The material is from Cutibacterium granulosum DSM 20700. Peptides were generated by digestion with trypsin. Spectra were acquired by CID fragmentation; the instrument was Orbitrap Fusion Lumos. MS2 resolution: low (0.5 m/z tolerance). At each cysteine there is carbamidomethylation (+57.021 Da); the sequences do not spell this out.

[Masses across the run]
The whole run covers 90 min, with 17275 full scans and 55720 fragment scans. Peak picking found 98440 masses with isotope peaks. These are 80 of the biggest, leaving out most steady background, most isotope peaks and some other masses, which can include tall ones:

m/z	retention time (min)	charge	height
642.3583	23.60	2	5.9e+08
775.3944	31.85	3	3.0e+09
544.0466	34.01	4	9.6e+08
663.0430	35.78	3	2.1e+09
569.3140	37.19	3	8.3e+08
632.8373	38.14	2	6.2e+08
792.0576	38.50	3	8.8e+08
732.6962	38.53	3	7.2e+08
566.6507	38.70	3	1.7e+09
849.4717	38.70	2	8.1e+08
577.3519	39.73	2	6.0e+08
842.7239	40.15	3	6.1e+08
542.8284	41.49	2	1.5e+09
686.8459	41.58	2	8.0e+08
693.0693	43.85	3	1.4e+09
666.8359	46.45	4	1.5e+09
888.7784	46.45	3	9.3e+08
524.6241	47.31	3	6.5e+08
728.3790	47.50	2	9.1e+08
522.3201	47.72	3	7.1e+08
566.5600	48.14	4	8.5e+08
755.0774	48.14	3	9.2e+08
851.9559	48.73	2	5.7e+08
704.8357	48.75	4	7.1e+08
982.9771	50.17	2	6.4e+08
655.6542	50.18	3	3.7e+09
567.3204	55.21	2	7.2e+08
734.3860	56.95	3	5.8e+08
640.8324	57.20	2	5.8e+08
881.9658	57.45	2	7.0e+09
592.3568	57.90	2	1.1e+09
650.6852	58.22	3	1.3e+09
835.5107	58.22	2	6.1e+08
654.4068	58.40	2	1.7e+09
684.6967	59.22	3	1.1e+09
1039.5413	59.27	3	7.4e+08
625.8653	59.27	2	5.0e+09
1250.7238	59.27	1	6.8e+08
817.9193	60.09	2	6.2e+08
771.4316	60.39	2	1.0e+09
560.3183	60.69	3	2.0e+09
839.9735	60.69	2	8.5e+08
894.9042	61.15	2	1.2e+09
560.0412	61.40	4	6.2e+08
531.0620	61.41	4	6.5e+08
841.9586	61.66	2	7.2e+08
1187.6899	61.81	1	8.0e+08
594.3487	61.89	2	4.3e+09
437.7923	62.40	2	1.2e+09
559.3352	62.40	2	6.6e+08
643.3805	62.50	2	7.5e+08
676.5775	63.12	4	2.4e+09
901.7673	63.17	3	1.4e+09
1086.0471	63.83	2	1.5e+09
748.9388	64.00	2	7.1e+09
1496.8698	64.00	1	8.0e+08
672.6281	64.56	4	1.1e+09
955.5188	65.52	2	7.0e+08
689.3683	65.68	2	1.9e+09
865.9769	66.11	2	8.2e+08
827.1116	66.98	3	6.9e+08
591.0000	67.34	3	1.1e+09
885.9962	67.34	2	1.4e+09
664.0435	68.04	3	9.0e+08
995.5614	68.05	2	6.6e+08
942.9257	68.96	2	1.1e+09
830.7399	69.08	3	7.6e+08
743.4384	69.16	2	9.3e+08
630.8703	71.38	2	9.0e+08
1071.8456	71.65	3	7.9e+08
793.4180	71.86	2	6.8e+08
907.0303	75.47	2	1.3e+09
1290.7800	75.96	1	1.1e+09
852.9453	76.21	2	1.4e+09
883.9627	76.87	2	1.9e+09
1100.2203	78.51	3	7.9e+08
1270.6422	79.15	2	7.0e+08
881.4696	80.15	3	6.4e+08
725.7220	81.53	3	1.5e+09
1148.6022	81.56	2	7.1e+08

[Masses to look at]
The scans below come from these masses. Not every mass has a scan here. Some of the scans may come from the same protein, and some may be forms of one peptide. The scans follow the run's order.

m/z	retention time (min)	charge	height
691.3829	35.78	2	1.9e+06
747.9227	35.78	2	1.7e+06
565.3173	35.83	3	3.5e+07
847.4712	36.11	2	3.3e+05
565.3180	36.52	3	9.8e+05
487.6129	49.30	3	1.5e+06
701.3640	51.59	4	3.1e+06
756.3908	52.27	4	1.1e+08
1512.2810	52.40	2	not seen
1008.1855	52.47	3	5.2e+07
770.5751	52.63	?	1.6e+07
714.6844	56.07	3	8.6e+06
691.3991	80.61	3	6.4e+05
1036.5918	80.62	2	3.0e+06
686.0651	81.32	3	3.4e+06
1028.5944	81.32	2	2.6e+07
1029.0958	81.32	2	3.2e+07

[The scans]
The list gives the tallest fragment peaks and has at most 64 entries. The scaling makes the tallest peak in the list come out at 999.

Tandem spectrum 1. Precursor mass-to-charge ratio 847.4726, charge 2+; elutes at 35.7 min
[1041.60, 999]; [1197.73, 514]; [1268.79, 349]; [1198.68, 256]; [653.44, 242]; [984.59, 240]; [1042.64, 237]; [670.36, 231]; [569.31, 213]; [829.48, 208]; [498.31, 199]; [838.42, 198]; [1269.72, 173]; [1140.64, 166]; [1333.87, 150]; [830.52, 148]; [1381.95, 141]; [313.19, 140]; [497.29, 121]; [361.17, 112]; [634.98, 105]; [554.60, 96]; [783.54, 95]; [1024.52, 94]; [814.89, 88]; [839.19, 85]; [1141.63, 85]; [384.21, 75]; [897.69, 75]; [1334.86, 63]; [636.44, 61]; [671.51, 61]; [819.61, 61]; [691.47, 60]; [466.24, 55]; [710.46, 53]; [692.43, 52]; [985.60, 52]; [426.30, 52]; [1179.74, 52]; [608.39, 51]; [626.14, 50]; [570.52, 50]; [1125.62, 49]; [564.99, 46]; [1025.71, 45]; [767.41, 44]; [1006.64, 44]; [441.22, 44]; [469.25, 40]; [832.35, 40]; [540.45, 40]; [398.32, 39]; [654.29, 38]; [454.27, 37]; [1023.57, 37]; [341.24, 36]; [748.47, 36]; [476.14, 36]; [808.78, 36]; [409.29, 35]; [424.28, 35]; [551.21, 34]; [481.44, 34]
Proposed peptide: AQIIAGVGSNITAHSVR
Confidence: high, 99%
Marked peaks:
[1041.60, 999] y10; [1197.73, 514] y12; [1268.79, 349] y13; [1198.68, 256] y12 13C; [653.44, 242] b7; [984.59, 240] y9; [1042.64, 237] y10 13C; [670.36, 231] y6; [569.31, 213] y5; [829.48, 208] ?; [498.31, 199] y4; [838.42, 198] precursor-H2O 2+; [1269.72, 173] y13 13C; [1140.64, 166] y11; [1333.87, 150] b14; [830.52, 148] ?; [1381.95, 141] y14; [313.19, 140] b3; [497.29, 121] b5; [361.17, 112] y3; [634.98, 105] y13 2+; [554.60, 96] b6; [783.54, 95] y7; [1024.52, 94] b11; [814.89, 88] ?; [839.19, 85] ?; [1141.63, 85] y11 13C; [384.21, 75] ?; [897.69, 75] y8; [1334.86, 63] b14 13C; [636.44, 61] b7-NH3; [671.51, 61] y6 13C; [819.61, 61] ?; [691.47, 60] y14 2+; [466.24, 55] ?; [710.46, 53] b8; [692.43, 52] ?; [985.60, 52] y9 13C; [426.30, 52] b4; [1179.74, 52] ?; [608.39, 51] ?; [626.14, 50] ?; [570.52, 50] ?; [1125.62, 49] b12; [564.99, 46] ?; [1025.71, 45] b11 13C; [767.41, 44] ?; [1006.64, 44] b11-H2O; [441.22, 44] ?; [469.25, 40] a5; [832.35, 40] ?; [540.45, 40] ?; [398.32, 39] a4; [654.29, 38] b7 13C; [454.27, 37] ?; [1023.57, 37] y10-H2O; [341.24, 36] ?; [748.47, 36] ?; [476.14, 36] ?; [808.78, 36] ?; [409.29, 35] b4-NH3; [424.28, 35] ?; [551.21, 34] ?; [481.44, 34] ?

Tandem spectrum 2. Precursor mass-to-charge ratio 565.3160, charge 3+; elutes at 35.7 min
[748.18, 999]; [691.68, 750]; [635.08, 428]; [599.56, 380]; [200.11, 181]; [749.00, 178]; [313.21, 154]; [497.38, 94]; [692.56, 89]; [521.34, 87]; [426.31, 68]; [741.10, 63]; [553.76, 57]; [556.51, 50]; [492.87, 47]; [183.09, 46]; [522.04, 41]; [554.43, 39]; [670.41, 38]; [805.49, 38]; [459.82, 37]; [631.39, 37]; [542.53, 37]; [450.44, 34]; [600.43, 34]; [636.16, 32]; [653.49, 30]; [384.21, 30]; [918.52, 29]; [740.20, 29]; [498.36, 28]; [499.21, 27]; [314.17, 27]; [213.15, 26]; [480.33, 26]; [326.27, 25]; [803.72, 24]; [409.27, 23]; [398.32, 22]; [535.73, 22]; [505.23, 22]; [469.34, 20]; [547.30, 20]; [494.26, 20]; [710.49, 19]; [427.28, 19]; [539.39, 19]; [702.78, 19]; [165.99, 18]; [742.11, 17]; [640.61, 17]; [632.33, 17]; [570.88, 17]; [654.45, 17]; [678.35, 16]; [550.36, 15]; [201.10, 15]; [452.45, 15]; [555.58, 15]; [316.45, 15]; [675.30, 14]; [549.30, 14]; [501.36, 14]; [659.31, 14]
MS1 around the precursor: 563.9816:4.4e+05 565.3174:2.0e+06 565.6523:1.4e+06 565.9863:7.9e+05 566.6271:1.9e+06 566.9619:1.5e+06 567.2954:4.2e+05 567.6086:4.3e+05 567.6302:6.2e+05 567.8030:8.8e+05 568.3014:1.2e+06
Same neutral mass as scan 1, at another charge and at about the same time. Shared peaks include scan 1's b3, b4, b5, b7, b8, y6, y13 2+ and y14 2+.
Proposed peptide: AQIIAGVGSNITAHSVR
Confidence: high, 99%
Marked peaks:
[748.18, 999] y15 2+; [691.68, 750] y14 2+; [635.08, 428] y13 2+; [599.56, 380] y12 2+; [200.11, 181] b2; [749.00, 178] ?; [313.21, 154] b3; [497.38, 94] b5; [692.56, 89] ?; [521.34, 87] y10 2+; [426.31, 68] b4; [741.10, 63] ?; [553.76, 57] ?; [556.51, 50] ?; [492.87, 47] y9 2+; [183.09, 46] b2-NH3; [522.04, 41] ?; [554.43, 39] ?; [670.41, 38] y6; [805.49, 38] ?; [459.82, 37] ?; [631.39, 37] ?; [542.53, 37] ?; [450.44, 34] ?; [600.43, 34] ?; [636.16, 32] ?; [653.49, 30] b7; [384.21, 30] ?; [918.52, 29] ?; [740.20, 29] ?; [498.36, 28] ?; [499.21, 27] ?; [314.17, 27] ?; [213.15, 26] ?; [480.33, 26] ?; [326.27, 25] ?; [803.72, 24] ?; [409.27, 23] b4-NH3; [398.32, 22] a4; [535.73, 22] ?; [505.23, 22] ?; [469.34, 20] a5; [547.30, 20] ?; [494.26, 20] ?; [710.49, 19] b8; [427.28, 19] b4 13C; [539.39, 19] ?; [702.78, 19] ?; [165.99, 18] ?; [742.11, 17] ?; [640.61, 17] ?; [632.33, 17] ?; [570.88, 17] ?; [654.45, 17] b7 13C; [678.35, 16] ?; [550.36, 15] ?; [201.10, 15] ?; [452.45, 15] ?; [555.58, 15] ?; [316.45, 15] ?; [675.30, 14] ?; [549.30, 14] ?; [501.36, 14] ?; [659.31, 14] ?

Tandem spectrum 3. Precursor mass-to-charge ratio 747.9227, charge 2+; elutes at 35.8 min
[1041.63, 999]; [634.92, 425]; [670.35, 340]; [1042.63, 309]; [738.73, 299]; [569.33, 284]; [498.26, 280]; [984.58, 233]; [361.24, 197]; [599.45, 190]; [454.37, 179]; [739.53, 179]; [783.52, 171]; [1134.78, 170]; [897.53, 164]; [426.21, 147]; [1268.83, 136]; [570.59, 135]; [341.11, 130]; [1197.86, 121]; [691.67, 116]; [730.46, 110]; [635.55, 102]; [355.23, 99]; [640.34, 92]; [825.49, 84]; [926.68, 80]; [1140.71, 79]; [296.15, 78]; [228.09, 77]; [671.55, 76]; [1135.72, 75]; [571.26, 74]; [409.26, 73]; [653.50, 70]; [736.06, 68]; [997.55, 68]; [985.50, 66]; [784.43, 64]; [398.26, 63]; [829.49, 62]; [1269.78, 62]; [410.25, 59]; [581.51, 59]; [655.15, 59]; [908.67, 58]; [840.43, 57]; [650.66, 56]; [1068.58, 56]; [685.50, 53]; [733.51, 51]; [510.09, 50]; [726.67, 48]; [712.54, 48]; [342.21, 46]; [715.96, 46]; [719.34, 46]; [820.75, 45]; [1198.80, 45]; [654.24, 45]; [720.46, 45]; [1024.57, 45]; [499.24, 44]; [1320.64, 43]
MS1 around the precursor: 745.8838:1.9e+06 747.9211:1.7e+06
Relative to scan 2, this peptide measures about 199.10 Da lighter. Recurring here: that scan's y6, y12 2+, y13 2+ and y14 2+. Shifted by that mass: scan 2's b7 to 454.37 (b5 here).
Proposed peptide: IIAGVGSNITAHSVR
Confidence: high, 99%
Marked peaks:
[1041.63, 999] y10; [634.92, 425] y13 2+; [670.35, 340] y6; [1042.63, 309] y10 13C; [738.73, 299] precursor-H2O 2+; [569.33, 284] y5; [498.26, 280] y4; [984.58, 233] y9; [361.24, 197] y3; [599.45, 190] y12 2+; [454.37, 179] b5; [739.53, 179] ?; [783.52, 171] y7; [1134.78, 170] b12; [897.53, 164] y8; [426.21, 147] ?; [1268.83, 136] y13; [570.59, 135] ?; [341.11, 130] ?; [1197.86, 121] y12; [691.67, 116] y14 2+; [730.46, 110] ?; [635.55, 102] ?; [355.23, 99] b4; [640.34, 92] ?; [825.49, 84] b9; [926.68, 80] b10; [1140.71, 79] y11; [296.15, 78] ?; [228.09, 77] ?; [671.55, 76] y6 13C; [1135.72, 75] b12 13C; [571.26, 74] ?; [409.26, 73] ?; [653.50, 70] ?; [736.06, 68] ?; [997.55, 68] b11; [985.50, 66] y9 13C; [784.43, 64] y7 13C; [398.26, 63] ?; [829.49, 62] ?; [1269.78, 62] y13 13C; [410.25, 59] ?; [581.51, 59] ?; [655.15, 59] ?; [908.67, 58] b10-H2O; [840.43, 57] ?; [650.66, 56] ?; [1068.58, 56] ?; [685.50, 53] ?; [733.51, 51] ?; [510.09, 50] ?; [726.67, 48] ?; [712.54, 48] b8; [342.21, 46] ?; [715.96, 46] ?; [719.34, 46] ?; [820.75, 45] ?; [1198.80, 45] y12 13C; [654.24, 45] ?; [720.46, 45] ?; [1024.57, 45] y10-NH3; [499.24, 44] y4 13C; [1320.64, 43] b14

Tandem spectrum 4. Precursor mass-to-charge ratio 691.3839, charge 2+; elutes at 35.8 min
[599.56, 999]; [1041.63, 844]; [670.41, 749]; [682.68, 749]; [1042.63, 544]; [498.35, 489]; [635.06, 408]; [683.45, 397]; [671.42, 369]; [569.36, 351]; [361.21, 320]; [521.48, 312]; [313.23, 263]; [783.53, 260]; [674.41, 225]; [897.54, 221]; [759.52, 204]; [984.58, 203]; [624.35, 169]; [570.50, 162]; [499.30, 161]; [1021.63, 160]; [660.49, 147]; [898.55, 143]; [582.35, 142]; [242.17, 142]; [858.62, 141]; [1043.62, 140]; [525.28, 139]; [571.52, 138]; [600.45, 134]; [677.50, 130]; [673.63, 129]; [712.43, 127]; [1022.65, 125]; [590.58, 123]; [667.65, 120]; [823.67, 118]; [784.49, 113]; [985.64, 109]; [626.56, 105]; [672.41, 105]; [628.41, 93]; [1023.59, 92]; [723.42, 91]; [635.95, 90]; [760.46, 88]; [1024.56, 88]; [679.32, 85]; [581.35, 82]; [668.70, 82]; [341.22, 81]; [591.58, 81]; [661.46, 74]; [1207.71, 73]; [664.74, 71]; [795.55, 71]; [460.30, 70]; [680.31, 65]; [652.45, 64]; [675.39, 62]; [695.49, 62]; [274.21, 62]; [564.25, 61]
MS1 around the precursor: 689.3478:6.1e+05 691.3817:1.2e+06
Against scan 3, the neutral mass is about 113.08 Da lighter. The two peak together, so the shorter may have broken off the longer in the ion source. Shared peaks include that scan's y5, y6, y7, y8, y9, y10, y12 2+ and y13 2+. Moved by the same mass: that scan's b4 to 242.17 (b3 here), b5 to 341.22 (b4 here), b9 to 712.43 (b8 here), b12 to 1021.63 (b11 here), b14 to 1207.71 (b13 here).
Proposed peptide: IAGVGSNITAHSVR
Confidence: high, 99%
Marked peaks:
[599.56, 999] y12 2+; [1041.63, 844] y10; [670.41, 749] y6; [682.68, 749] precursor-H2O 2+; [1042.63, 544] y10 13C; [498.35, 489] y4; [635.06, 408] y13 2+; [683.45, 397] ?; [671.42, 369] y6 13C; [569.36, 351] y5; [361.21, 320] y3; [521.48, 312] y10 2+; [313.23, 263] a4; [783.53, 260] y7; [674.41, 225] ?; [897.54, 221] y8; [759.52, 204] ?; [984.58, 203] y9; [624.35, 169] ?; [570.50, 162] y5 13C; [499.30, 161] y4 13C; [1021.63, 160] b11; [660.49, 147] ?; [898.55, 143] y8 13C; [582.35, 142] b7-NH3; [242.17, 142] b3; [858.62, 141] ?; [1043.62, 140] ?; [525.28, 139] ?; [571.52, 138] ?; [600.45, 134] ?; [677.50, 130] ?; [673.63, 129] ?; [712.43, 127] b8; [1022.65, 125] b11 13C; [590.58, 123] ?; [667.65, 120] ?; [823.67, 118] ?; [784.49, 113] y7 13C; [985.64, 109] y9 13C; [626.56, 105] ?; [672.41, 105] ?; [628.41, 93] ?; [1023.59, 92] ?; [723.42, 91] ?; [635.95, 90] ?; [760.46, 88] ?; [1024.56, 88] ?; [679.32, 85] ?; [581.35, 82] b7-H2O; [668.70, 82] ?; [341.22, 81] b4; [591.58, 81] ?; [661.46, 74] ?; [1207.71, 73] b13; [664.74, 71] ?; [795.55, 71] b9-H2O; [460.30, 70] ?; [680.31, 65] ?; [652.45, 64] y6-H2O; [675.39, 62] ?; [695.49, 62] b8-NH3; [274.21, 62] y2; [564.25, 61] ?

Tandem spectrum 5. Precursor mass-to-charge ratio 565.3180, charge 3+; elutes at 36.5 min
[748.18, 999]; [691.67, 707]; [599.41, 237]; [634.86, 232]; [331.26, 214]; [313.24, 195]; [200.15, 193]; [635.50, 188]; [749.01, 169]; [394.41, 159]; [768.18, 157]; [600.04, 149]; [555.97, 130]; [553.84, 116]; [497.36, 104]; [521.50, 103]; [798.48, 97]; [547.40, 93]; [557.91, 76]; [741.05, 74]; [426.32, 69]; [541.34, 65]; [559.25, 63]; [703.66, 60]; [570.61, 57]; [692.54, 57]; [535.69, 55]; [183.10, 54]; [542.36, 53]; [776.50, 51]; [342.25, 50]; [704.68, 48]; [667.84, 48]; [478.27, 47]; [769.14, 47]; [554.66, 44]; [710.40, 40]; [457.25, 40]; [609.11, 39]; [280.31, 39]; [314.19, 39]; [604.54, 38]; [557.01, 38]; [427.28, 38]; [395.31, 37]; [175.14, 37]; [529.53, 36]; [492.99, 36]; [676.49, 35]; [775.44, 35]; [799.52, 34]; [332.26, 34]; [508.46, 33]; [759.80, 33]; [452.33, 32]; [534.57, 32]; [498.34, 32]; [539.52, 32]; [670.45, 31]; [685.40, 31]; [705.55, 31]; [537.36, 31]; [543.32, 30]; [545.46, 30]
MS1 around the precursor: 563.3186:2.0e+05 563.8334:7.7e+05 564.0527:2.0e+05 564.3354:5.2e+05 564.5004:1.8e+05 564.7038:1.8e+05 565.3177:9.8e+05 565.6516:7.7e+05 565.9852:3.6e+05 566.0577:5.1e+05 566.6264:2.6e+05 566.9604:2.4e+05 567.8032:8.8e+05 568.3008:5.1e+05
The same neutral mass as scan 1, in a different charge state. Recurring here: that scan's b3, b4, b5, b8, y6, y13 2+ and y14 2+.
Proposed peptide: AQIIAGVGSNITAHSVR
Confidence: high, 99%
Marked peaks:
[748.18, 999] y15 2+; [691.67, 707] y14 2+; [599.41, 237] ?; [634.86, 232] y13 2+; [331.26, 214] ?; [313.24, 195] b3; [200.15, 193] b2; [635.50, 188] ?; [749.01, 169] ?; [394.41, 159] ?; [768.18, 157] ?; [600.04, 149] ?; [555.97, 130] ?; [553.84, 116] ?; [497.36, 104] b5; [521.50, 103] y10 2+; [798.48, 97] ?; [547.40, 93] ?; [557.91, 76] ?; [741.05, 74] ?; [426.32, 69] b4; [541.34, 65] ?; [559.25, 63] ?; [703.66, 60] ?; [570.61, 57] ?; [692.54, 57] ?; [535.69, 55] ?; [183.10, 54] b2-NH3; [542.36, 53] ?; [776.50, 51] ?; [342.25, 50] ?; [704.68, 48] ?; [667.84, 48] ?; [478.27, 47] ?; [769.14, 47] ?; [554.66, 44] ?; [710.40, 40] b8; [457.25, 40] ?; [609.11, 39] ?; [280.31, 39] ?; [314.19, 39] ?; [604.54, 38] ?; [557.01, 38] ?; [427.28, 38] ?; [395.31, 37] ?; [175.14, 37] y1; [529.53, 36] ?; [492.99, 36] ?; [676.49, 35] ?; [775.44, 35] ?; [799.52, 34] ?; [332.26, 34] ?; [508.46, 33] ?; [759.80, 33] ?; [452.33, 32] ?; [534.57, 32] ?; [498.34, 32] ?; [539.52, 32] ?; [670.45, 31] y6; [685.40, 31] ?; [705.55, 31] ?; [537.36, 31] b6-NH3; [543.32, 30] ?; [545.46, 30] ?

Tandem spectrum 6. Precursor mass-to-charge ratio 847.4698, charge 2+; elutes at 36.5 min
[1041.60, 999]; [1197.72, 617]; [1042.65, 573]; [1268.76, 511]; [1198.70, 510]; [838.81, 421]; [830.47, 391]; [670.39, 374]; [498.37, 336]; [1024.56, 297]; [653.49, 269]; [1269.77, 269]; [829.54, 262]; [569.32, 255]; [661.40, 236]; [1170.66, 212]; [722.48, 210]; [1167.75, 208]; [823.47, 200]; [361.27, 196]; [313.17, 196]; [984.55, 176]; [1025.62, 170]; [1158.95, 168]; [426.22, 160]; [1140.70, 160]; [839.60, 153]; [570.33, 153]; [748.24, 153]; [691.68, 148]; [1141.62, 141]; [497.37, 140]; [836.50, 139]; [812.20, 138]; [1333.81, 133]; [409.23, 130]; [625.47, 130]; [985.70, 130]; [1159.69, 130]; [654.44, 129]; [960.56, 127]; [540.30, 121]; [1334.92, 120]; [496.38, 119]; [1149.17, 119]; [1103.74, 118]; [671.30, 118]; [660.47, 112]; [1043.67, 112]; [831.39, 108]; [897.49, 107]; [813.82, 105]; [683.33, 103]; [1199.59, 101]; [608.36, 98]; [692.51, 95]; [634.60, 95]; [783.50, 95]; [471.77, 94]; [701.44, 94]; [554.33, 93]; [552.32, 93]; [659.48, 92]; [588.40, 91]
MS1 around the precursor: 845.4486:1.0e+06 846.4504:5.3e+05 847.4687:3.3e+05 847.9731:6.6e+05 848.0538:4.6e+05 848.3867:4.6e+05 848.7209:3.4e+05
Same neutral mass as scan 2, at another charge. The peaks in common include that scan's b3, b4, b5, b7 and y6.
Proposed peptide: AQIIAGVGSNITAHSVR
Confidence: high, 99%
Marked peaks:
[1041.60, 999] y10; [1197.72, 617] y12; [1042.65, 573] y10 13C; [1268.76, 511] y13; [1198.70, 510] y12 13C; [838.81, 421] precursor-H2O 2+; [830.47, 391] ?; [670.39, 374] y6; [498.37, 336] y4; [1024.56, 297] b11 or y10-NH3; [653.49, 269] b7; [1269.77, 269] y13 13C; [829.54, 262] ?; [569.32, 255] y5; [661.40, 236] ?; [1170.66, 212] ?; [722.48, 210] ?; [1167.75, 208] ?; [823.47, 200] ?; [361.27, 196] y3; [313.17, 196] b3; [984.55, 176] y9; [1025.62, 170] ?; [1158.95, 168] ?; [426.22, 160] b4; [1140.70, 160] y11; [839.60, 153] ?; [570.33, 153] ?; [748.24, 153] ?; [691.68, 148] ?; [1141.62, 141] y11 13C; [497.37, 140] b5; [836.50, 139] ?; [812.20, 138] y16 2+; [1333.81, 133] b14; [409.23, 130] b4-NH3; [625.47, 130] a7; [985.70, 130] y9 13C; [1159.69, 130] ?; [654.44, 129] b7 13C; [960.56, 127] ?; [540.30, 121] ?; [1334.92, 120] b14 13C; [496.38, 119] ?; [1149.17, 119] ?; [1103.74, 118] ?; [671.30, 118] y6 13C; [660.47, 112] ?; [1043.67, 112] ?; [831.39, 108] ?; [897.49, 107] y8; [813.82, 105] ?; [683.33, 103] ?; [1199.59, 101] ?; [608.36, 98] ?; [692.51, 95] ?; [634.60, 95] ?; [783.50, 95] y7; [471.77, 94] ?; [701.44, 94] ?; [554.33, 93] b6; [552.32, 93] y5-NH3; [659.48, 92] ?; [588.40, 91] ?

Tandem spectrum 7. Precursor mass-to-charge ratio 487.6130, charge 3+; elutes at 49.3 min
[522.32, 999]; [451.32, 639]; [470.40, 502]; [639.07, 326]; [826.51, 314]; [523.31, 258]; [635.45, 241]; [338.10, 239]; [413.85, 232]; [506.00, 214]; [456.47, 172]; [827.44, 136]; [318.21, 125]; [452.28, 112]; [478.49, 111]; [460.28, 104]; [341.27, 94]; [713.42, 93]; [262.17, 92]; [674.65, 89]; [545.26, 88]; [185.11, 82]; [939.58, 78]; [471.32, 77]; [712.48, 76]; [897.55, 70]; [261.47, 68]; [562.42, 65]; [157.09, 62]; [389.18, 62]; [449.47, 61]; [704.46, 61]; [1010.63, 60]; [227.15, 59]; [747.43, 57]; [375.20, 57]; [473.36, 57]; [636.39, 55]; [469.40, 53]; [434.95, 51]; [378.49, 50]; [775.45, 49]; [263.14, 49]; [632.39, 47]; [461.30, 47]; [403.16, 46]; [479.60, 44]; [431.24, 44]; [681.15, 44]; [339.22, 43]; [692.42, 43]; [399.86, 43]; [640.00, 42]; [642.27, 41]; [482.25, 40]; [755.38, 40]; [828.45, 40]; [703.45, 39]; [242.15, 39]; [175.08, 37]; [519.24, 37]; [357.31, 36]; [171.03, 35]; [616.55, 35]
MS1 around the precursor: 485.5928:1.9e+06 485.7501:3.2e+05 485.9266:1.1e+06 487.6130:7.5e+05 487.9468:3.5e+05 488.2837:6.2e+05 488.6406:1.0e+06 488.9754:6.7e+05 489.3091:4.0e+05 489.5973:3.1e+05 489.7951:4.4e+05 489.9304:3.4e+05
Proposed peptide: LAGRLDEALAIYR
Confidence: high, 99%
Marked peaks:
[522.32, 999] y4; [451.32, 639] y3; [470.40, 502] b9 2+; [639.07, 326] y11 2+; [826.51, 314] b8; [523.31, 258] y4 13C; [635.45, 241] y5; [338.10, 239] y2; [413.85, 232] b8 2+; [506.00, 214] b10 2+; [456.47, 172] ?; [827.44, 136] b8 13C; [318.21, 125] y5 2+; [452.28, 112] y3 13C; [478.49, 111] ?; [460.28, 104] ?; [341.27, 94] ?; [713.42, 93] ?; [262.17, 92] ?; [674.65, 89] y12 2+; [545.26, 88] ?; [185.11, 82] b2; [939.58, 78] b9; [471.32, 77] ?; [712.48, 76] ?; [897.55, 70] ?; [261.47, 68] ?; [562.42, 65] b11 2+; [157.09, 62] ?; [389.18, 62] ?; [449.47, 61] ?; [704.46, 61] ?; [1010.63, 60] b10; [227.15, 59] ?; [747.43, 57] ?; [375.20, 57] ?; [473.36, 57] ?; [636.39, 55] y5 13C; [469.40, 53] ?; [434.95, 51] ?; [378.49, 50] ?; [775.45, 49] ?; [263.14, 49] ?; [632.39, 47] ?; [461.30, 47] ?; [403.16, 46] ?; [479.60, 44] ?; [431.24, 44] ?; [681.15, 44] ?; [339.22, 43] ?; [692.42, 43] ?; [399.86, 43] ?; [640.00, 42] ?; [642.27, 41] ?; [482.25, 40] ?; [755.38, 40] b7; [828.45, 40] ?; [703.45, 39] ?; [242.15, 39] b3; [175.08, 37] y1; [519.24, 37] ?; [357.31, 36] ?; [171.03, 35] ?; [616.55, 35] ?

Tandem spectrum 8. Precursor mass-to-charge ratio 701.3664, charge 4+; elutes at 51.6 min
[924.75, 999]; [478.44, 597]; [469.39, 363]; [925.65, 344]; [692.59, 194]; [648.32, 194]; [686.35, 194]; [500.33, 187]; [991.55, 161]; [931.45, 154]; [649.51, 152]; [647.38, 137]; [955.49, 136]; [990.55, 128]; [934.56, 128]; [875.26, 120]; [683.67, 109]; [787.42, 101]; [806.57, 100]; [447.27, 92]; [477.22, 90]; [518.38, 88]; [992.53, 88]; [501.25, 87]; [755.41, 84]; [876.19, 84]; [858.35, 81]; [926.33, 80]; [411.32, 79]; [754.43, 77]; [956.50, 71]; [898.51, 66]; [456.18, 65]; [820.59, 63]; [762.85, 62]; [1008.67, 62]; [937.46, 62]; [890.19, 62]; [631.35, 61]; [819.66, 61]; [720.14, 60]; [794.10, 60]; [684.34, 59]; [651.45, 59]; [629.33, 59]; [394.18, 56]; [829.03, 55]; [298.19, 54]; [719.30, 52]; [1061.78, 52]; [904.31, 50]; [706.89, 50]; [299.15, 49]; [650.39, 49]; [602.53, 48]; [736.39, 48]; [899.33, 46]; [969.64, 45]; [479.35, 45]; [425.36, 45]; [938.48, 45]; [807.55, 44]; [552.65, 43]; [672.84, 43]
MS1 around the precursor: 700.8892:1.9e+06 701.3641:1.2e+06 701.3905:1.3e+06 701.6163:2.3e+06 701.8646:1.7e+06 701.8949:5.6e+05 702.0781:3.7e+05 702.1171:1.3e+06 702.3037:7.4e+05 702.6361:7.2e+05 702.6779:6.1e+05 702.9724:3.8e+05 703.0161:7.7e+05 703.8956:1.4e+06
Proposed peptide: AGLAHQGFDVGPTRLPMVPATGEPVER
Confidence: fairly high, 90%
Marked peaks:
[924.75, 999] b18 2+; [478.44, 597] y9 2+; [469.39, 363] ?; [925.65, 344] ?; [692.59, 194] ?; [648.32, 194] ?; [686.35, 194] y6; [500.33, 187] y4; [991.55, 161] ?; [931.45, 154] ?; [649.51, 152] ?; [647.38, 137] ?; [955.49, 136] y9; [990.55, 128] ?; [934.56, 128] ?; [875.26, 120] b17 2+; [683.67, 109] ?; [787.42, 101] y7; [806.57, 100] ?; [447.27, 92] ?; [477.22, 90] ?; [518.38, 88] y14 3+ or b11-H2O 2+; [992.53, 88] ?; [501.25, 87] ?; [755.41, 84] ?; [876.19, 84] ?; [858.35, 81] y8; [926.33, 80] ?; [411.32, 79] ?; [754.43, 77] ?; [956.50, 71] y9 13C; [898.51, 66] ?; [456.18, 65] ?; [820.59, 63] ?; [762.85, 62] ?; [1008.67, 62] b20 2+; [937.46, 62] y9-H2O; [890.19, 62] ?; [631.35, 61] ?; [819.66, 61] ?; [720.14, 60] ?; [794.10, 60] ?; [684.34, 59] ?; [651.45, 59] ?; [629.33, 59] y5; [394.18, 56] ?; [829.03, 55] ?; [298.19, 54] ?; [719.30, 52] ?; [1061.78, 52] ?; [904.31, 50] ?; [706.89, 50] ?; [299.15, 49] ?; [650.39, 49] ?; [602.53, 48] ?; [736.39, 48] ?; [899.33, 46] ?; [969.64, 45] ?; [479.35, 45] ?; [425.36, 45] ?; [938.48, 45] ?; [807.55, 44] ?; [552.65, 43] ?; [672.84, 43] ?

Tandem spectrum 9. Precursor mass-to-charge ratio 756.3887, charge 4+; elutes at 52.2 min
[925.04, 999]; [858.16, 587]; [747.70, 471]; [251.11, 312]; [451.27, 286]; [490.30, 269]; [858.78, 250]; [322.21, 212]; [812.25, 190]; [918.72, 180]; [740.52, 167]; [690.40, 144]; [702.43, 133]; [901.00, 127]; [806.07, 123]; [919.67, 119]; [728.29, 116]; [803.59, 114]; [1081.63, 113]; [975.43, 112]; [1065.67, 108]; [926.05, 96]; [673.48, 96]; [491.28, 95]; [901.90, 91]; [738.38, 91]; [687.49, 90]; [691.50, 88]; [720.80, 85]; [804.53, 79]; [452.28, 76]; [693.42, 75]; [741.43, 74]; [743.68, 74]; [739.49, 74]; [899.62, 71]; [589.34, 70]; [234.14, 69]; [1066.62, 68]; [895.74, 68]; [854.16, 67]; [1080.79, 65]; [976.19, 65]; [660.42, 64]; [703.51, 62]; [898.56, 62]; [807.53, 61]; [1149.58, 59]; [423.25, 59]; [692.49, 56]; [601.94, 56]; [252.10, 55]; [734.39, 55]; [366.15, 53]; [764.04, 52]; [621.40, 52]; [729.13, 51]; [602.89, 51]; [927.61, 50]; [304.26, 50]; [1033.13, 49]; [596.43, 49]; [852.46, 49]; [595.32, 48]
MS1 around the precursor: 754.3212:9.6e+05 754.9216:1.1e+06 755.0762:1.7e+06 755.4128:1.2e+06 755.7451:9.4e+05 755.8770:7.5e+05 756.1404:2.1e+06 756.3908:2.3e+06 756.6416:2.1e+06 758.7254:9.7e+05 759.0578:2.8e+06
Proposed peptide: LHAEPGEKPNPNDHLGLHFDLTVPFAR isolated at M+1
Confidence: low, 45%
Also possible: LHAEPGEKPNPN(+0.98)DHLGLHFDLTVPFAR (very low, 35%); LHAEPGEKPN(+0.98)PNDHLGLHFDLTVPFAR (very low, 15%)
Deamidation and a 13C precursor both add about 1 Da.
Marked peaks under the best match:
[925.04, 999] ?; [858.16, 587] y23 3+; [747.70, 471] ?; [251.11, 312] b2; [451.27, 286] b4; [490.30, 269] y4; [858.78, 250] ?; [322.21, 212] b3; [812.25, 190] y14 2+; [918.72, 180] ?; [740.52, 167] b20 3+; [690.40, 144] y6; [702.43, 133] b19 3+; [901.00, 127] y24 3+; [806.07, 123] ?; [919.67, 119] ?; [728.29, 116] ?; [803.59, 114] y7; [1081.63, 113] ?; [975.43, 112] y17 2+; [1065.67, 108] y9; [926.05, 96] ?; [673.48, 96] y6-NH3; [491.28, 95] y4 13C; [901.90, 91] ?; [738.38, 91] ?; [687.49, 90] ?; [691.50, 88] ?; [720.80, 85] y19 3+; [804.53, 79] ?; [452.28, 76] b4 13C; [693.42, 75] ?; [741.43, 74] ?; [743.68, 74] y13 2+; [739.49, 74] ?; [899.62, 71] ?; [589.34, 70] y5; [234.14, 69] ?; [1066.62, 68] y9 13C; [895.74, 68] ?; [854.16, 67] b16 2+; [1080.79, 65] y19 2+; [976.19, 65] ?; [660.42, 64] ?; [703.51, 62] ?; [898.56, 62] ?; [807.53, 61] ?; [1149.58, 59] ?; [423.25, 59] ?; [692.49, 56] ?; [601.94, 56] ?; [252.10, 55] ?; [734.39, 55] b7; [366.15, 53] ?; [764.04, 52] ?; [621.40, 52] ?; [729.13, 51] ?; [602.89, 51] ?; [927.61, 50] ?; [304.26, 50] b3-H2O; [1033.13, 49] ?; [596.43, 49] ?; [852.46, 49] ?; [595.32, 48] ?

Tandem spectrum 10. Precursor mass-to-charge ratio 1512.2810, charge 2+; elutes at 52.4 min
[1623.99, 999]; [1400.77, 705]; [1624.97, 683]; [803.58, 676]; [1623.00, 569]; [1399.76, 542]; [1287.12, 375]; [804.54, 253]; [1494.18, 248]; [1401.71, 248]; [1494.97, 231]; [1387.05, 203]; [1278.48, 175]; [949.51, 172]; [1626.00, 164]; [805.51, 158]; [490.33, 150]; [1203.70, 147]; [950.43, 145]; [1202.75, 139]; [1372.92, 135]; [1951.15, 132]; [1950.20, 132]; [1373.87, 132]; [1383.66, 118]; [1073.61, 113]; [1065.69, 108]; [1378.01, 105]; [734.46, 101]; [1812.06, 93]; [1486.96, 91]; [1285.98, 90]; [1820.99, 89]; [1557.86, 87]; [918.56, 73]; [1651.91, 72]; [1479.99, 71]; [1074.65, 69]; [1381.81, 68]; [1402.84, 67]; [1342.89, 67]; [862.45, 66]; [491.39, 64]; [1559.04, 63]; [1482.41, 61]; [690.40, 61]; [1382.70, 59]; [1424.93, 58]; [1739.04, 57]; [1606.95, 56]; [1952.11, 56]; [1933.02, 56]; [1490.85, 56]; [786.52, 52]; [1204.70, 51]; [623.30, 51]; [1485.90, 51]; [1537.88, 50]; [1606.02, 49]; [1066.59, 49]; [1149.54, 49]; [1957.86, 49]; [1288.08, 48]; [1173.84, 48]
Proposed peptide: LHAEPGEKPNPN(+0.98)DHLGLHFDLTVPFAR isolated at M+1
Confidence: medium, 80%
Also possible: LHAEPGEKPN(+0.98)PNDHLGLHFDLTVPFAR isolated at M+1 (very low, 5%)
Marked peaks under the best match:
[1623.99, 999] ?; [1400.77, 705] b13; [1624.97, 683] ?; [803.58, 676] y7; [1623.00, 569] y14; [1399.76, 542] ?; [1287.12, 375] y23 2+; [804.54, 253] y7 13C; [1494.18, 248] ?; [1401.71, 248] b13 13C; [1494.97, 231] ?; [1387.05, 203] y25 2+; [1278.48, 175] ?; [949.51, 172] ?; [1626.00, 164] ?; [805.51, 158] ?; [490.33, 150] y4; [1203.70, 147] ?; [950.43, 145] ?; [1202.75, 139] y10; [1372.92, 135] y12; [1951.15, 132] y17 13C; [1950.20, 132] y17; [1373.87, 132] y12 13C; [1383.66, 118] b13-NH3; [1073.61, 113] b10; [1065.69, 108] y9; [1378.01, 105] y25-H2O 2+; [734.46, 101] b7; [1812.06, 93] ?; [1486.96, 91] ?; [1285.98, 90] ?; [1820.99, 89] b17; [1557.86, 87] ?; [918.56, 73] y8; [1651.91, 72] ?; [1479.99, 71] ?; [1074.65, 69] b10 13C; [1381.81, 68] ?; [1402.84, 67] ?; [1342.89, 67] ?; [862.45, 66] b8; [491.39, 64] y4 13C; [1559.04, 63] ?; [1482.41, 61] ?; [690.40, 61] y6; [1382.70, 59] ?; [1424.93, 58] b26 2+; [1739.04, 57] ?; [1606.95, 56] y14-NH3 13C; [1952.11, 56] ?; [1933.02, 56] y17-NH3; [1490.85, 56] ?; [786.52, 52] y7-NH3; [1204.70, 51] ?; [623.30, 51] ?; [1485.90, 51] y13; [1537.88, 50] b14; [1606.02, 49] y14-NH3; [1066.59, 49] y9 13C; [1149.54, 49] ?; [1957.86, 49] ?; [1288.08, 48] ?; [1173.84, 48] ?

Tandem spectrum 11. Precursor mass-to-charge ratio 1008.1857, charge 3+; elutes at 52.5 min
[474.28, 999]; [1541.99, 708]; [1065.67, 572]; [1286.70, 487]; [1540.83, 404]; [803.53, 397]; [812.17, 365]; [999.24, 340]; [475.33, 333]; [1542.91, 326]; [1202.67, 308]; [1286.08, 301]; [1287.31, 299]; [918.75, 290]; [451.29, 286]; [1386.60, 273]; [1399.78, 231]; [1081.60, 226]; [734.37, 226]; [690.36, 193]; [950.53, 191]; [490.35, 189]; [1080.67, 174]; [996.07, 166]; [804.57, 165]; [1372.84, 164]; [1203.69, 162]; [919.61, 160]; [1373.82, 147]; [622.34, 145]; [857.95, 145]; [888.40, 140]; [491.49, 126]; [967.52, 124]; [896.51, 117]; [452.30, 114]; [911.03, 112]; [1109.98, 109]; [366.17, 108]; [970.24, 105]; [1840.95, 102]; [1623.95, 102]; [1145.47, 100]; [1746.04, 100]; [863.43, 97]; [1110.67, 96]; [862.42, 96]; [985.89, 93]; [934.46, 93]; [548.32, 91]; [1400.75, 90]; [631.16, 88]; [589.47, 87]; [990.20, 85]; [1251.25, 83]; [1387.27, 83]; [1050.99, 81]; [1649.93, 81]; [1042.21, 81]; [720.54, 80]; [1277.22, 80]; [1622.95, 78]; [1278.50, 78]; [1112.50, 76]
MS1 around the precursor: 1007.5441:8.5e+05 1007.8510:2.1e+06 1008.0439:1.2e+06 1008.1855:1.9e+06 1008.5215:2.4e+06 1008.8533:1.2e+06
Proposed peptide: LHAEPGEKPNPNDHLGLHFDLTVPFAR isolated at M+1
Confidence: medium, 80%
Also possible: LHAEPGEKPNPN(+0.98)DHLGLHFDLTVPFAR (very low, 15%); LHAEPGEKPN(+0.98)PNDHLGLHFDLTVPFAR (very low, 5%)
Deamidation and a 13C precursor both add about 1 Da.
Marked peaks under the best match:
[474.28, 999] ?; [1541.99, 708] ?; [1065.67, 572] y9; [1286.70, 487] ?; [1540.83, 404] ?; [803.53, 397] y7; [812.17, 365] y14 2+; [999.24, 340] ?; [475.33, 333] ?; [1542.91, 326] ?; [1202.67, 308] y10; [1286.08, 301] y23 2+; [1287.31, 299] ?; [918.75, 290] ?; [451.29, 286] b4; [1386.60, 273] y25 2+; [1399.78, 231] b13; [1081.60, 226] ?; [734.37, 226] b7; [690.36, 193] y6; [950.53, 191] ?; [490.35, 189] y4; [1080.67, 174] y19 2+; [996.07, 166] ?; [804.57, 165] y7 13C; [1372.84, 164] y12; [1203.69, 162] y10 13C; [919.61, 160] ?; [1373.82, 147] y12 13C; [622.34, 145] ?; [857.95, 145] y23 3+; [888.40, 140] ?; [491.49, 126] ?; [967.52, 124] ?; [896.51, 117] ?; [452.30, 114] b4 13C; [911.03, 112] ?; [1109.98, 109] b20 2+; [366.17, 108] ?; [970.24, 105] b18-H2O 2+ or y26 3+; [1840.95, 102] ?; [1623.95, 102] ?; [1145.47, 100] ?; [1746.04, 100] ?; [863.43, 97] ?; [1110.67, 96] ?; [862.42, 96] b8; [985.89, 93] ?; [934.46, 93] ?; [548.32, 91] b5; [1400.75, 90] b13 13C; [631.16, 88] ?; [589.47, 87] y5; [990.20, 85] ?; [1251.25, 83] ?; [1387.27, 83] ?; [1050.99, 81] ?; [1649.93, 81] b15; [1042.21, 81] ?; [720.54, 80] ?; [1277.22, 80] y23-H2O 2+; [1622.95, 78] y14; [1278.50, 78] ?; [1112.50, 76] ?

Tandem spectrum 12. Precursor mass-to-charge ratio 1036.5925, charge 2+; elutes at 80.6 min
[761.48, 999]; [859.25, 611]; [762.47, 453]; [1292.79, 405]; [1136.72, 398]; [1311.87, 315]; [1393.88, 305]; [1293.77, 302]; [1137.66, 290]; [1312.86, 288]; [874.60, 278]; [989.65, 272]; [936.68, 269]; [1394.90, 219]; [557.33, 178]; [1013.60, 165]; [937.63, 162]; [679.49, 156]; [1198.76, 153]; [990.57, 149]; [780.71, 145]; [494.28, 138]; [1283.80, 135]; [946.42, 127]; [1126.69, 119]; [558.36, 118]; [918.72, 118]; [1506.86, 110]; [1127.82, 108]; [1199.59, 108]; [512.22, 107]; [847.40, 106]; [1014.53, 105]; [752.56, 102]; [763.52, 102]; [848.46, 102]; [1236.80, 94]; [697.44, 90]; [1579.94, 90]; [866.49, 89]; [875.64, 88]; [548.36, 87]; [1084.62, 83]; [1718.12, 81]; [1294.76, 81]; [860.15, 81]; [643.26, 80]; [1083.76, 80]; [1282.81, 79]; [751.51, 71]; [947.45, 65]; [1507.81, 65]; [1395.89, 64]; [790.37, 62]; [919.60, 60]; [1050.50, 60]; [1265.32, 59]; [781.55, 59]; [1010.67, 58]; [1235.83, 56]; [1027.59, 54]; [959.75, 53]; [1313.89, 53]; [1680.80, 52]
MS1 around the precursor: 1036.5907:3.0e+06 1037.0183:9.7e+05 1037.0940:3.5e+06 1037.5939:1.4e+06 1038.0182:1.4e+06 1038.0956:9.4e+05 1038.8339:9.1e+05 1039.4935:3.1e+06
Proposed peptide: EILPLLTGVFDLPGLTM(+15.99)VK
Confidence: high, 99%
Marked peaks:
[761.48, 999] y7; [859.25, 611] y16 2+; [762.47, 453] y7 13C; [1292.79, 405] y12; [1136.72, 398] y10; [1311.87, 315] b12; [1393.88, 305] y13; [1293.77, 302] y12 13C; [1137.66, 290] y10 13C; [1312.86, 288] b12 13C; [874.60, 278] y8; [989.65, 272] y9; [936.68, 269] b9; [1394.90, 219] y13 13C; [557.33, 178] ?; [1013.60, 165] ?; [937.63, 162] b9 13C; [679.49, 156] b6; [1198.76, 153] b11; [990.57, 149] y9 13C; [780.71, 145] b7; [494.28, 138] y4; [1283.80, 135] ?; [946.42, 127] ?; [1126.69, 119] ?; [558.36, 118] ?; [918.72, 118] b9-H2O; [1506.86, 110] y14; [1127.82, 108] ?; [1199.59, 108] b11 13C; [512.22, 107] ?; [847.40, 106] ?; [1014.53, 105] ?; [752.56, 102] a7; [763.52, 102] ?; [848.46, 102] ?; [1236.80, 94] ?; [697.44, 90] y13 2+; [1579.94, 90] ?; [866.49, 89] ?; [875.64, 88] y8 13C; [548.36, 87] b5-H2O; [1084.62, 83] ?; [1718.12, 81] ?; [1294.76, 81] ?; [860.15, 81] ?; [643.26, 80] ?; [1083.76, 80] b10; [1282.81, 79] ?; [751.51, 71] ?; [947.45, 65] ?; [1507.81, 65] y14 13C; [1395.89, 64] ?; [790.37, 62] ?; [919.60, 60] b9-H2O 13C; [1050.50, 60] ?; [1265.32, 59] ?; [781.55, 59] b7 13C; [1010.67, 58] ?; [1235.83, 56] y11; [1027.59, 54] precursor-H2O 2+; [959.75, 53] ?; [1313.89, 53] ?; [1680.80, 52] ?

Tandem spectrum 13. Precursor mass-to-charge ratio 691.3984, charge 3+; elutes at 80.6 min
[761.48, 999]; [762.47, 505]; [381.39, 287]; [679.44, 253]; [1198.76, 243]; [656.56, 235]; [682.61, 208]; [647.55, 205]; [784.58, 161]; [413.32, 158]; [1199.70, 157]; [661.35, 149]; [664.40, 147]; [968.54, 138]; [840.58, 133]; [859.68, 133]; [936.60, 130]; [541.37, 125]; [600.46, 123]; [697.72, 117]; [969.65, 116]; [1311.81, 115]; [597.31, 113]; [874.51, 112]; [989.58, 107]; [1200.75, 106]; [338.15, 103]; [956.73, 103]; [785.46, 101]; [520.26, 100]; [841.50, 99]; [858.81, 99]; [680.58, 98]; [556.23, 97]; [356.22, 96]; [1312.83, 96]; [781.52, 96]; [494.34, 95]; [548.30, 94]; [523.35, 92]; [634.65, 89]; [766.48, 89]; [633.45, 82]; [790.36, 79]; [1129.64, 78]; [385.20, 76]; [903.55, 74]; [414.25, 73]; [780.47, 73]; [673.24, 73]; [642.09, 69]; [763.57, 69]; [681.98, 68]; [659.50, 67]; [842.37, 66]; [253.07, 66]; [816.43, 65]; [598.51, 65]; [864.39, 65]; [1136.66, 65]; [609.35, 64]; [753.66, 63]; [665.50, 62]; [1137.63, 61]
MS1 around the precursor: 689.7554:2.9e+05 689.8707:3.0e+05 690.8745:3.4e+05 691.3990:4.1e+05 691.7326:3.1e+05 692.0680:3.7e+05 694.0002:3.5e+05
Same neutral mass as scan 12, at another charge and at about the same time. Shared peaks include scan 12's b11, b12, y4, y7, y8, y9, y10 and y13 2+.
Proposed peptide: EILPLLTGVFDLPGLTM(+15.99)VK
Confidence: high, 99%
Marked peaks:
[761.48, 999] y7; [762.47, 505] y7 13C; [381.39, 287] y7 2+; [679.44, 253] b6; [1198.76, 243] b11; [656.56, 235] b12 2+; [682.61, 208] ?; [647.55, 205] ?; [784.58, 161] ?; [413.32, 158] ?; [1199.70, 157] b11 13C; [661.35, 149] ?; [664.40, 147] y6; [968.54, 138] ?; [840.58, 133] b16 2+; [859.68, 133] ?; [936.60, 130] b9; [541.37, 125] ?; [600.46, 123] ?; [697.72, 117] y13 2+; [969.65, 116] ?; [1311.81, 115] b12; [597.31, 113] ?; [874.51, 112] y8; [989.58, 107] y9; [1200.75, 106] ?; [338.15, 103] b3-H2O; [956.73, 103] ?; [785.46, 101] ?; [520.26, 100] ?; [841.50, 99] ?; [858.81, 99] ?; [680.58, 98] b6 13C; [556.23, 97] ?; [356.22, 96] b3; [1312.83, 96] b12 13C; [781.52, 96] ?; [494.34, 95] y4; [548.30, 94] b5-H2O; [523.35, 92] ?; [634.65, 89] ?; [766.48, 89] ?; [633.45, 82] ?; [790.36, 79] ?; [1129.64, 78] ?; [385.20, 76] ?; [903.55, 74] ?; [414.25, 73] ?; [780.47, 73] b7; [673.24, 73] ?; [642.09, 69] ?; [763.57, 69] ?; [681.98, 68] ?; [659.50, 67] ?; [842.37, 66] ?; [253.07, 66] ?; [816.43, 65] ?; [598.51, 65] ?; [864.39, 65] ?; [1136.66, 65] y10; [609.35, 64] y11-H2O 2+; [753.66, 63] ?; [665.50, 62] y6 13C; [1137.63, 61] ?

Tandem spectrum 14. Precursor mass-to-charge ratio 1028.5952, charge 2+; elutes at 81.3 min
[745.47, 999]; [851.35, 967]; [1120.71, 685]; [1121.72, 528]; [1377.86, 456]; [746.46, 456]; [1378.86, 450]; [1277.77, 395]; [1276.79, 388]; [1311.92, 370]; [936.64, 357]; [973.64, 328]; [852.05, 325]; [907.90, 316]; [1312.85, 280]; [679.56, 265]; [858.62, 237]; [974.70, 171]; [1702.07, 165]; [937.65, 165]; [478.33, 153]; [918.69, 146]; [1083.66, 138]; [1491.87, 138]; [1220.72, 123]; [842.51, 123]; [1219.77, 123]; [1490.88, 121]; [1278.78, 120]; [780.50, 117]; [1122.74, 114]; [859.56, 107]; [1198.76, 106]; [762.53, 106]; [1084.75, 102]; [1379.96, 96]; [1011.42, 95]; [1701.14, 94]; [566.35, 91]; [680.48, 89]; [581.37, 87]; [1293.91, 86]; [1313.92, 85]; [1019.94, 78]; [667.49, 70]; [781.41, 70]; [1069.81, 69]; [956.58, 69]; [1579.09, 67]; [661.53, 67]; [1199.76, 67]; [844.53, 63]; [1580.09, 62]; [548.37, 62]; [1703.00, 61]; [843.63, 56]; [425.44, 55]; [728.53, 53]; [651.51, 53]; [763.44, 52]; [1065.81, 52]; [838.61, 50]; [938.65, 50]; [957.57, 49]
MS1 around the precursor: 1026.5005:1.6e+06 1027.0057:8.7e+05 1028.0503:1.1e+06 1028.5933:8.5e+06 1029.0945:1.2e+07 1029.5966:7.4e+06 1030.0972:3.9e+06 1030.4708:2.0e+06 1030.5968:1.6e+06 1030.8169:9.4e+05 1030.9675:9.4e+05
Relative to scan 12, the neutral mass is about 15.99 Da lighter. Recurring here: scan 12's b6, b7, b9, b10, b11 and b12. Shifted by that mass: scan 12's y4 to 478.33, y7 to 745.47, y8 to 858.62, y9 to 973.64, y10 to 1120.71.
Proposed peptide: EILPLLTGVFDLPGLTMVK
Confidence: high, 99%
Marked peaks:
[745.47, 999] y7; [851.35, 967] y16 2+; [1120.71, 685] y10; [1121.72, 528] y10 13C; [1377.86, 456] y13; [746.46, 456] y7 13C; [1378.86, 450] y13 13C; [1277.77, 395] ?; [1276.79, 388] y12; [1311.92, 370] b12; [936.64, 357] b9; [973.64, 328] y9; [852.05, 325] ?; [907.90, 316] y17 2+; [1312.85, 280] b12 13C; [679.56, 265] b6; [858.62, 237] y8; [974.70, 171] y9 13C; [1702.07, 165] ?; [937.65, 165] b9 13C; [478.33, 153] y4; [918.69, 146] b9-H2O; [1083.66, 138] b10; [1491.87, 138] y14 13C; [1220.72, 123] ?; [842.51, 123] ?; [1219.77, 123] y11; [1490.88, 121] y14; [1278.78, 120] ?; [780.50, 117] b7; [1122.74, 114] ?; [859.56, 107] y8 13C; [1198.76, 106] b11; [762.53, 106] b7-H2O; [1084.75, 102] b10 13C; [1379.96, 96] ?; [1011.42, 95] ?; [1701.14, 94] y16; [566.35, 91] b5; [680.48, 89] b6 13C; [581.37, 87] ?; [1293.91, 86] b12-H2O; [1313.92, 85] ?; [1019.94, 78] ?; [667.49, 70] ?; [781.41, 70] b7 13C; [1069.81, 69] ?; [956.58, 69] y9-NH3; [1579.09, 67] b15; [661.53, 67] b6-H2O; [1199.76, 67] b11 13C; [844.53, 63] ?; [1580.09, 62] b15 13C; [548.37, 62] b5-H2O; [1703.00, 61] ?; [843.63, 56] ?; [425.44, 55] a4; [728.53, 53] y7-NH3; [651.51, 53] a6; [763.44, 52] b7-H2O 13C; [1065.81, 52] b10-H2O; [838.61, 50] ?; [938.65, 50] ?; [957.57, 49] y9-NH3 13C

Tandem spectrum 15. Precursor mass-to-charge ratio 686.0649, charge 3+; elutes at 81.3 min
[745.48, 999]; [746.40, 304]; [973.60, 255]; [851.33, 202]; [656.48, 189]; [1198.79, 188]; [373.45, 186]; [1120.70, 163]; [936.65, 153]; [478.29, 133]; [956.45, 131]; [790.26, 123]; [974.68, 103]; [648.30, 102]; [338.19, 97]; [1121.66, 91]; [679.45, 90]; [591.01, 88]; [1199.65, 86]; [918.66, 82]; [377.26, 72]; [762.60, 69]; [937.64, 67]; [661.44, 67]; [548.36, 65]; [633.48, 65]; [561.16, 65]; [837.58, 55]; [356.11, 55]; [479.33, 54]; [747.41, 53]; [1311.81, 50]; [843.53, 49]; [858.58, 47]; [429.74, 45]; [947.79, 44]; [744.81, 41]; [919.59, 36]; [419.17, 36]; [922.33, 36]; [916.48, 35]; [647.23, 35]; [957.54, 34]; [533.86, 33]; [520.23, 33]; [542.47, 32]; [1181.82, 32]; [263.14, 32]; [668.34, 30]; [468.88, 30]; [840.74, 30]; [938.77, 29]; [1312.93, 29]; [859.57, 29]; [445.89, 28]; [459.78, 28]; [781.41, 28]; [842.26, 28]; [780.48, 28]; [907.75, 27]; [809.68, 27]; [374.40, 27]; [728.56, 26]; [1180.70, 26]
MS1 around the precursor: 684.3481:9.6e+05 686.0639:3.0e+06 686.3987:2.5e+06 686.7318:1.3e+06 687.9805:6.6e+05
Same neutral mass as scan 14, at another charge and at about the same time. Shared peaks include scan 14's b12, y4, y7, y8, y9, y10, y16 2+ and y17 2+.
Proposed peptide: EILPLLTGVFDLPGLTMVK
Confidence: high, 99%
Marked peaks:
[745.48, 999] y7; [746.40, 304] y7 13C; [973.60, 255] y9; [851.33, 202] y16 2+; [656.48, 189] b12 2+; [1198.79, 188] b11; [373.45, 186] y7 2+; [1120.70, 163] y10; [936.65, 153] b9; [478.29, 133] y4; [956.45, 131] ?; [790.26, 123] b15 2+; [974.68, 103] y9 13C; [648.30, 102] y6; [338.19, 97] b3-H2O; [1121.66, 91] y10 13C; [679.45, 90] b6; [591.01, 88] b11-H2O 2+; [1199.65, 86] b11 13C; [918.66, 82] b9-H2O; [377.26, 72] y3; [762.60, 69] b7-H2O; [937.64, 67] b9 13C; [661.44, 67] b6-H2O; [548.36, 65] b5-H2O; [633.48, 65] ?; [561.16, 65] ?; [837.58, 55] b8; [356.11, 55] ?; [479.33, 54] y4 13C; [747.41, 53] ?; [1311.81, 50] b12; [843.53, 49] ?; [858.58, 47] y8; [429.74, 45] ?; [947.79, 44] ?; [744.81, 41] ?; [919.59, 36] b9-H2O 13C; [419.17, 36] ?; [922.33, 36] ?; [916.48, 35] ?; [647.23, 35] ?; [957.54, 34] ?; [533.86, 33] ?; [520.23, 33] ?; [542.47, 32] b10 2+; [1181.82, 32] ?; [263.14, 32] ?; [668.34, 30] ?; [468.88, 30] b9 2+; [840.74, 30] ?; [938.77, 29] ?; [1312.93, 29] b12 13C; [859.57, 29] y8 13C; [445.89, 28] ?; [459.78, 28] b9-H2O 2+; [781.41, 28] ?; [842.26, 28] ?; [780.48, 28] b7; [907.75, 27] y17 2+; [809.68, 27] ?; [374.40, 27] ?; [728.56, 26] ?; [1180.70, 26] b11-H2O

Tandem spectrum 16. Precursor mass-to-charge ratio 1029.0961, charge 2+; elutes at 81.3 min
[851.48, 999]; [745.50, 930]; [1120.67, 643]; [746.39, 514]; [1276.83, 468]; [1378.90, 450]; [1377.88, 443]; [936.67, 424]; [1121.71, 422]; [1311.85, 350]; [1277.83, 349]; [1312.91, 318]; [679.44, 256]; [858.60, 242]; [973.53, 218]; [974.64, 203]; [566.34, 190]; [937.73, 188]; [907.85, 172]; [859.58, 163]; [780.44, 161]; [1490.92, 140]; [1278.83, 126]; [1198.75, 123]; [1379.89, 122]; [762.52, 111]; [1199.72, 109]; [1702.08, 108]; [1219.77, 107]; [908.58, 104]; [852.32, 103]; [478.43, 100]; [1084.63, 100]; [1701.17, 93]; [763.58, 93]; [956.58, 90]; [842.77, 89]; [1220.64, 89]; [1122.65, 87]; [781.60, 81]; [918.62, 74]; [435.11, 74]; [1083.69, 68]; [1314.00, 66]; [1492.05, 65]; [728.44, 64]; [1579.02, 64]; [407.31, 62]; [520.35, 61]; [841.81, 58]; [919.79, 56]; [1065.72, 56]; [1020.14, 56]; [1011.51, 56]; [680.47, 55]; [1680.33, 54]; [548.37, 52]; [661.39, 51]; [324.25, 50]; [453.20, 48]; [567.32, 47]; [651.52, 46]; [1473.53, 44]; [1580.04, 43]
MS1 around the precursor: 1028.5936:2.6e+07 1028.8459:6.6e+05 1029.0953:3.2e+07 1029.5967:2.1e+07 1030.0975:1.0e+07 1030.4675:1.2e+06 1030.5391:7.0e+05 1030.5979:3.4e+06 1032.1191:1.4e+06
Proposed peptide: EILPLLTGVFDLPGLTMVK isolated at M+1
Confidence: high, 99%
Marked peaks:
[851.48, 999] y16 2+; [745.50, 930] y7; [1120.67, 643] y10; [746.39, 514] y7 13C; [1276.83, 468] y12; [1378.90, 450] y13 13C; [1377.88, 443] y13; [936.67, 424] b9; [1121.71, 422] y10 13C; [1311.85, 350] b12; [1277.83, 349] y12 13C; [1312.91, 318] b12 13C; [679.44, 256] b6; [858.60, 242] y8; [973.53, 218] y9; [974.64, 203] ?; [566.34, 190] b5; [937.73, 188] b9 13C; [907.85, 172] y17 2+; [859.58, 163] y8 13C; [780.44, 161] b7; [1490.92, 140] y14; [1278.83, 126] ?; [1198.75, 123] b11; [1379.89, 122] ?; [762.52, 111] b7-H2O; [1199.72, 109] b11 13C; [1702.08, 108] y16 13C; [1219.77, 107] y11; [908.58, 104] ?; [852.32, 103] ?; [478.43, 100] y4; [1084.63, 100] ?; [1701.17, 93] y16; [763.58, 93] ?; [956.58, 90] y9-NH3; [842.77, 89] ?; [1220.64, 89] y11 13C; [1122.65, 87] ?; [781.60, 81] b7 13C; [918.62, 74] b9-H2O; [435.11, 74] ?; [1083.69, 68] b10; [1314.00, 66] ?; [1492.05, 65] y14 13C; [728.44, 64] y7-NH3; [1579.02, 64] b15; [407.31, 62] ?; [520.35, 61] ?; [841.81, 58] ?; [919.79, 56] ?; [1065.72, 56] b10-H2O; [1020.14, 56] ?; [1011.51, 56] ?; [680.47, 55] ?; [1680.33, 54] ?; [548.37, 52] b5-H2O; [661.39, 51] b6-H2O; [324.25, 50] ?; [453.20, 48] b4; [567.32, 47] b5 13C; [651.52, 46] a6; [1473.53, 44] ?; [1580.04, 43] b15 13C

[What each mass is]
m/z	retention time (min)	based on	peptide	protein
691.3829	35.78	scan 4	IAGVGSNITAHSVR	dapA
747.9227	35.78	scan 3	IIAGVGSNITAHSVR	dapA
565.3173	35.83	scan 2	AQIIAGVGSNITAHSVR	dapA
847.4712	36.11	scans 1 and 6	AQIIAGVGSNITAHSVR	dapA
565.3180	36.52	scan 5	AQIIAGVGSNITAHSVR	dapA
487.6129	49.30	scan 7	LAGRLDEALAIYR	dapA
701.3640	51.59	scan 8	AGLAHQGFDVGPTRLPMVPATGEPVER	dapA
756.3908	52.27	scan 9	LHAEPGEKPNPNDHLGLHFDLTVPFAR isolated at M+1 (uncertain)	Histidine--tRNA ligase (A0A9X5LV86)
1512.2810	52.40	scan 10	LHAEPGEKPNPN(+0.98)DHLGLHFDLTVPFAR isolated at M+1 (uncertain)	Histidine--tRNA ligase (A0A9X5LV86)
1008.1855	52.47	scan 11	LHAEPGEKPNPNDHLGLHFDLTVPFAR isolated at M+1 (uncertain)	Histidine--tRNA ligase (A0A9X5LV86)
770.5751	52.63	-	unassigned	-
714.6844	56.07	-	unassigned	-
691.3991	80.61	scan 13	EILPLLTGVFDLPGLTM(+15.99)VK	dapA
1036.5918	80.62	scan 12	EILPLLTGVFDLPGLTM(+15.99)VK	dapA
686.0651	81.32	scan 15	EILPLLTGVFDLPGLTMVK	dapA
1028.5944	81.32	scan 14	EILPLLTGVFDLPGLTMVK	dapA
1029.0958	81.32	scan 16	EILPLLTGVFDLPGLTMVK isolated at M+1	dapA

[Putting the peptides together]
- Scans 1, 2, 3, 4, 5, 6, 7, 8, 12, 13, 14, 15 and 16: 6 peptides of 4-hydroxy-tetrahydrodipicolinate synthase (dapA, U1F8H2). These scans cover residues 76-92 and 225-283 of its 293 residues.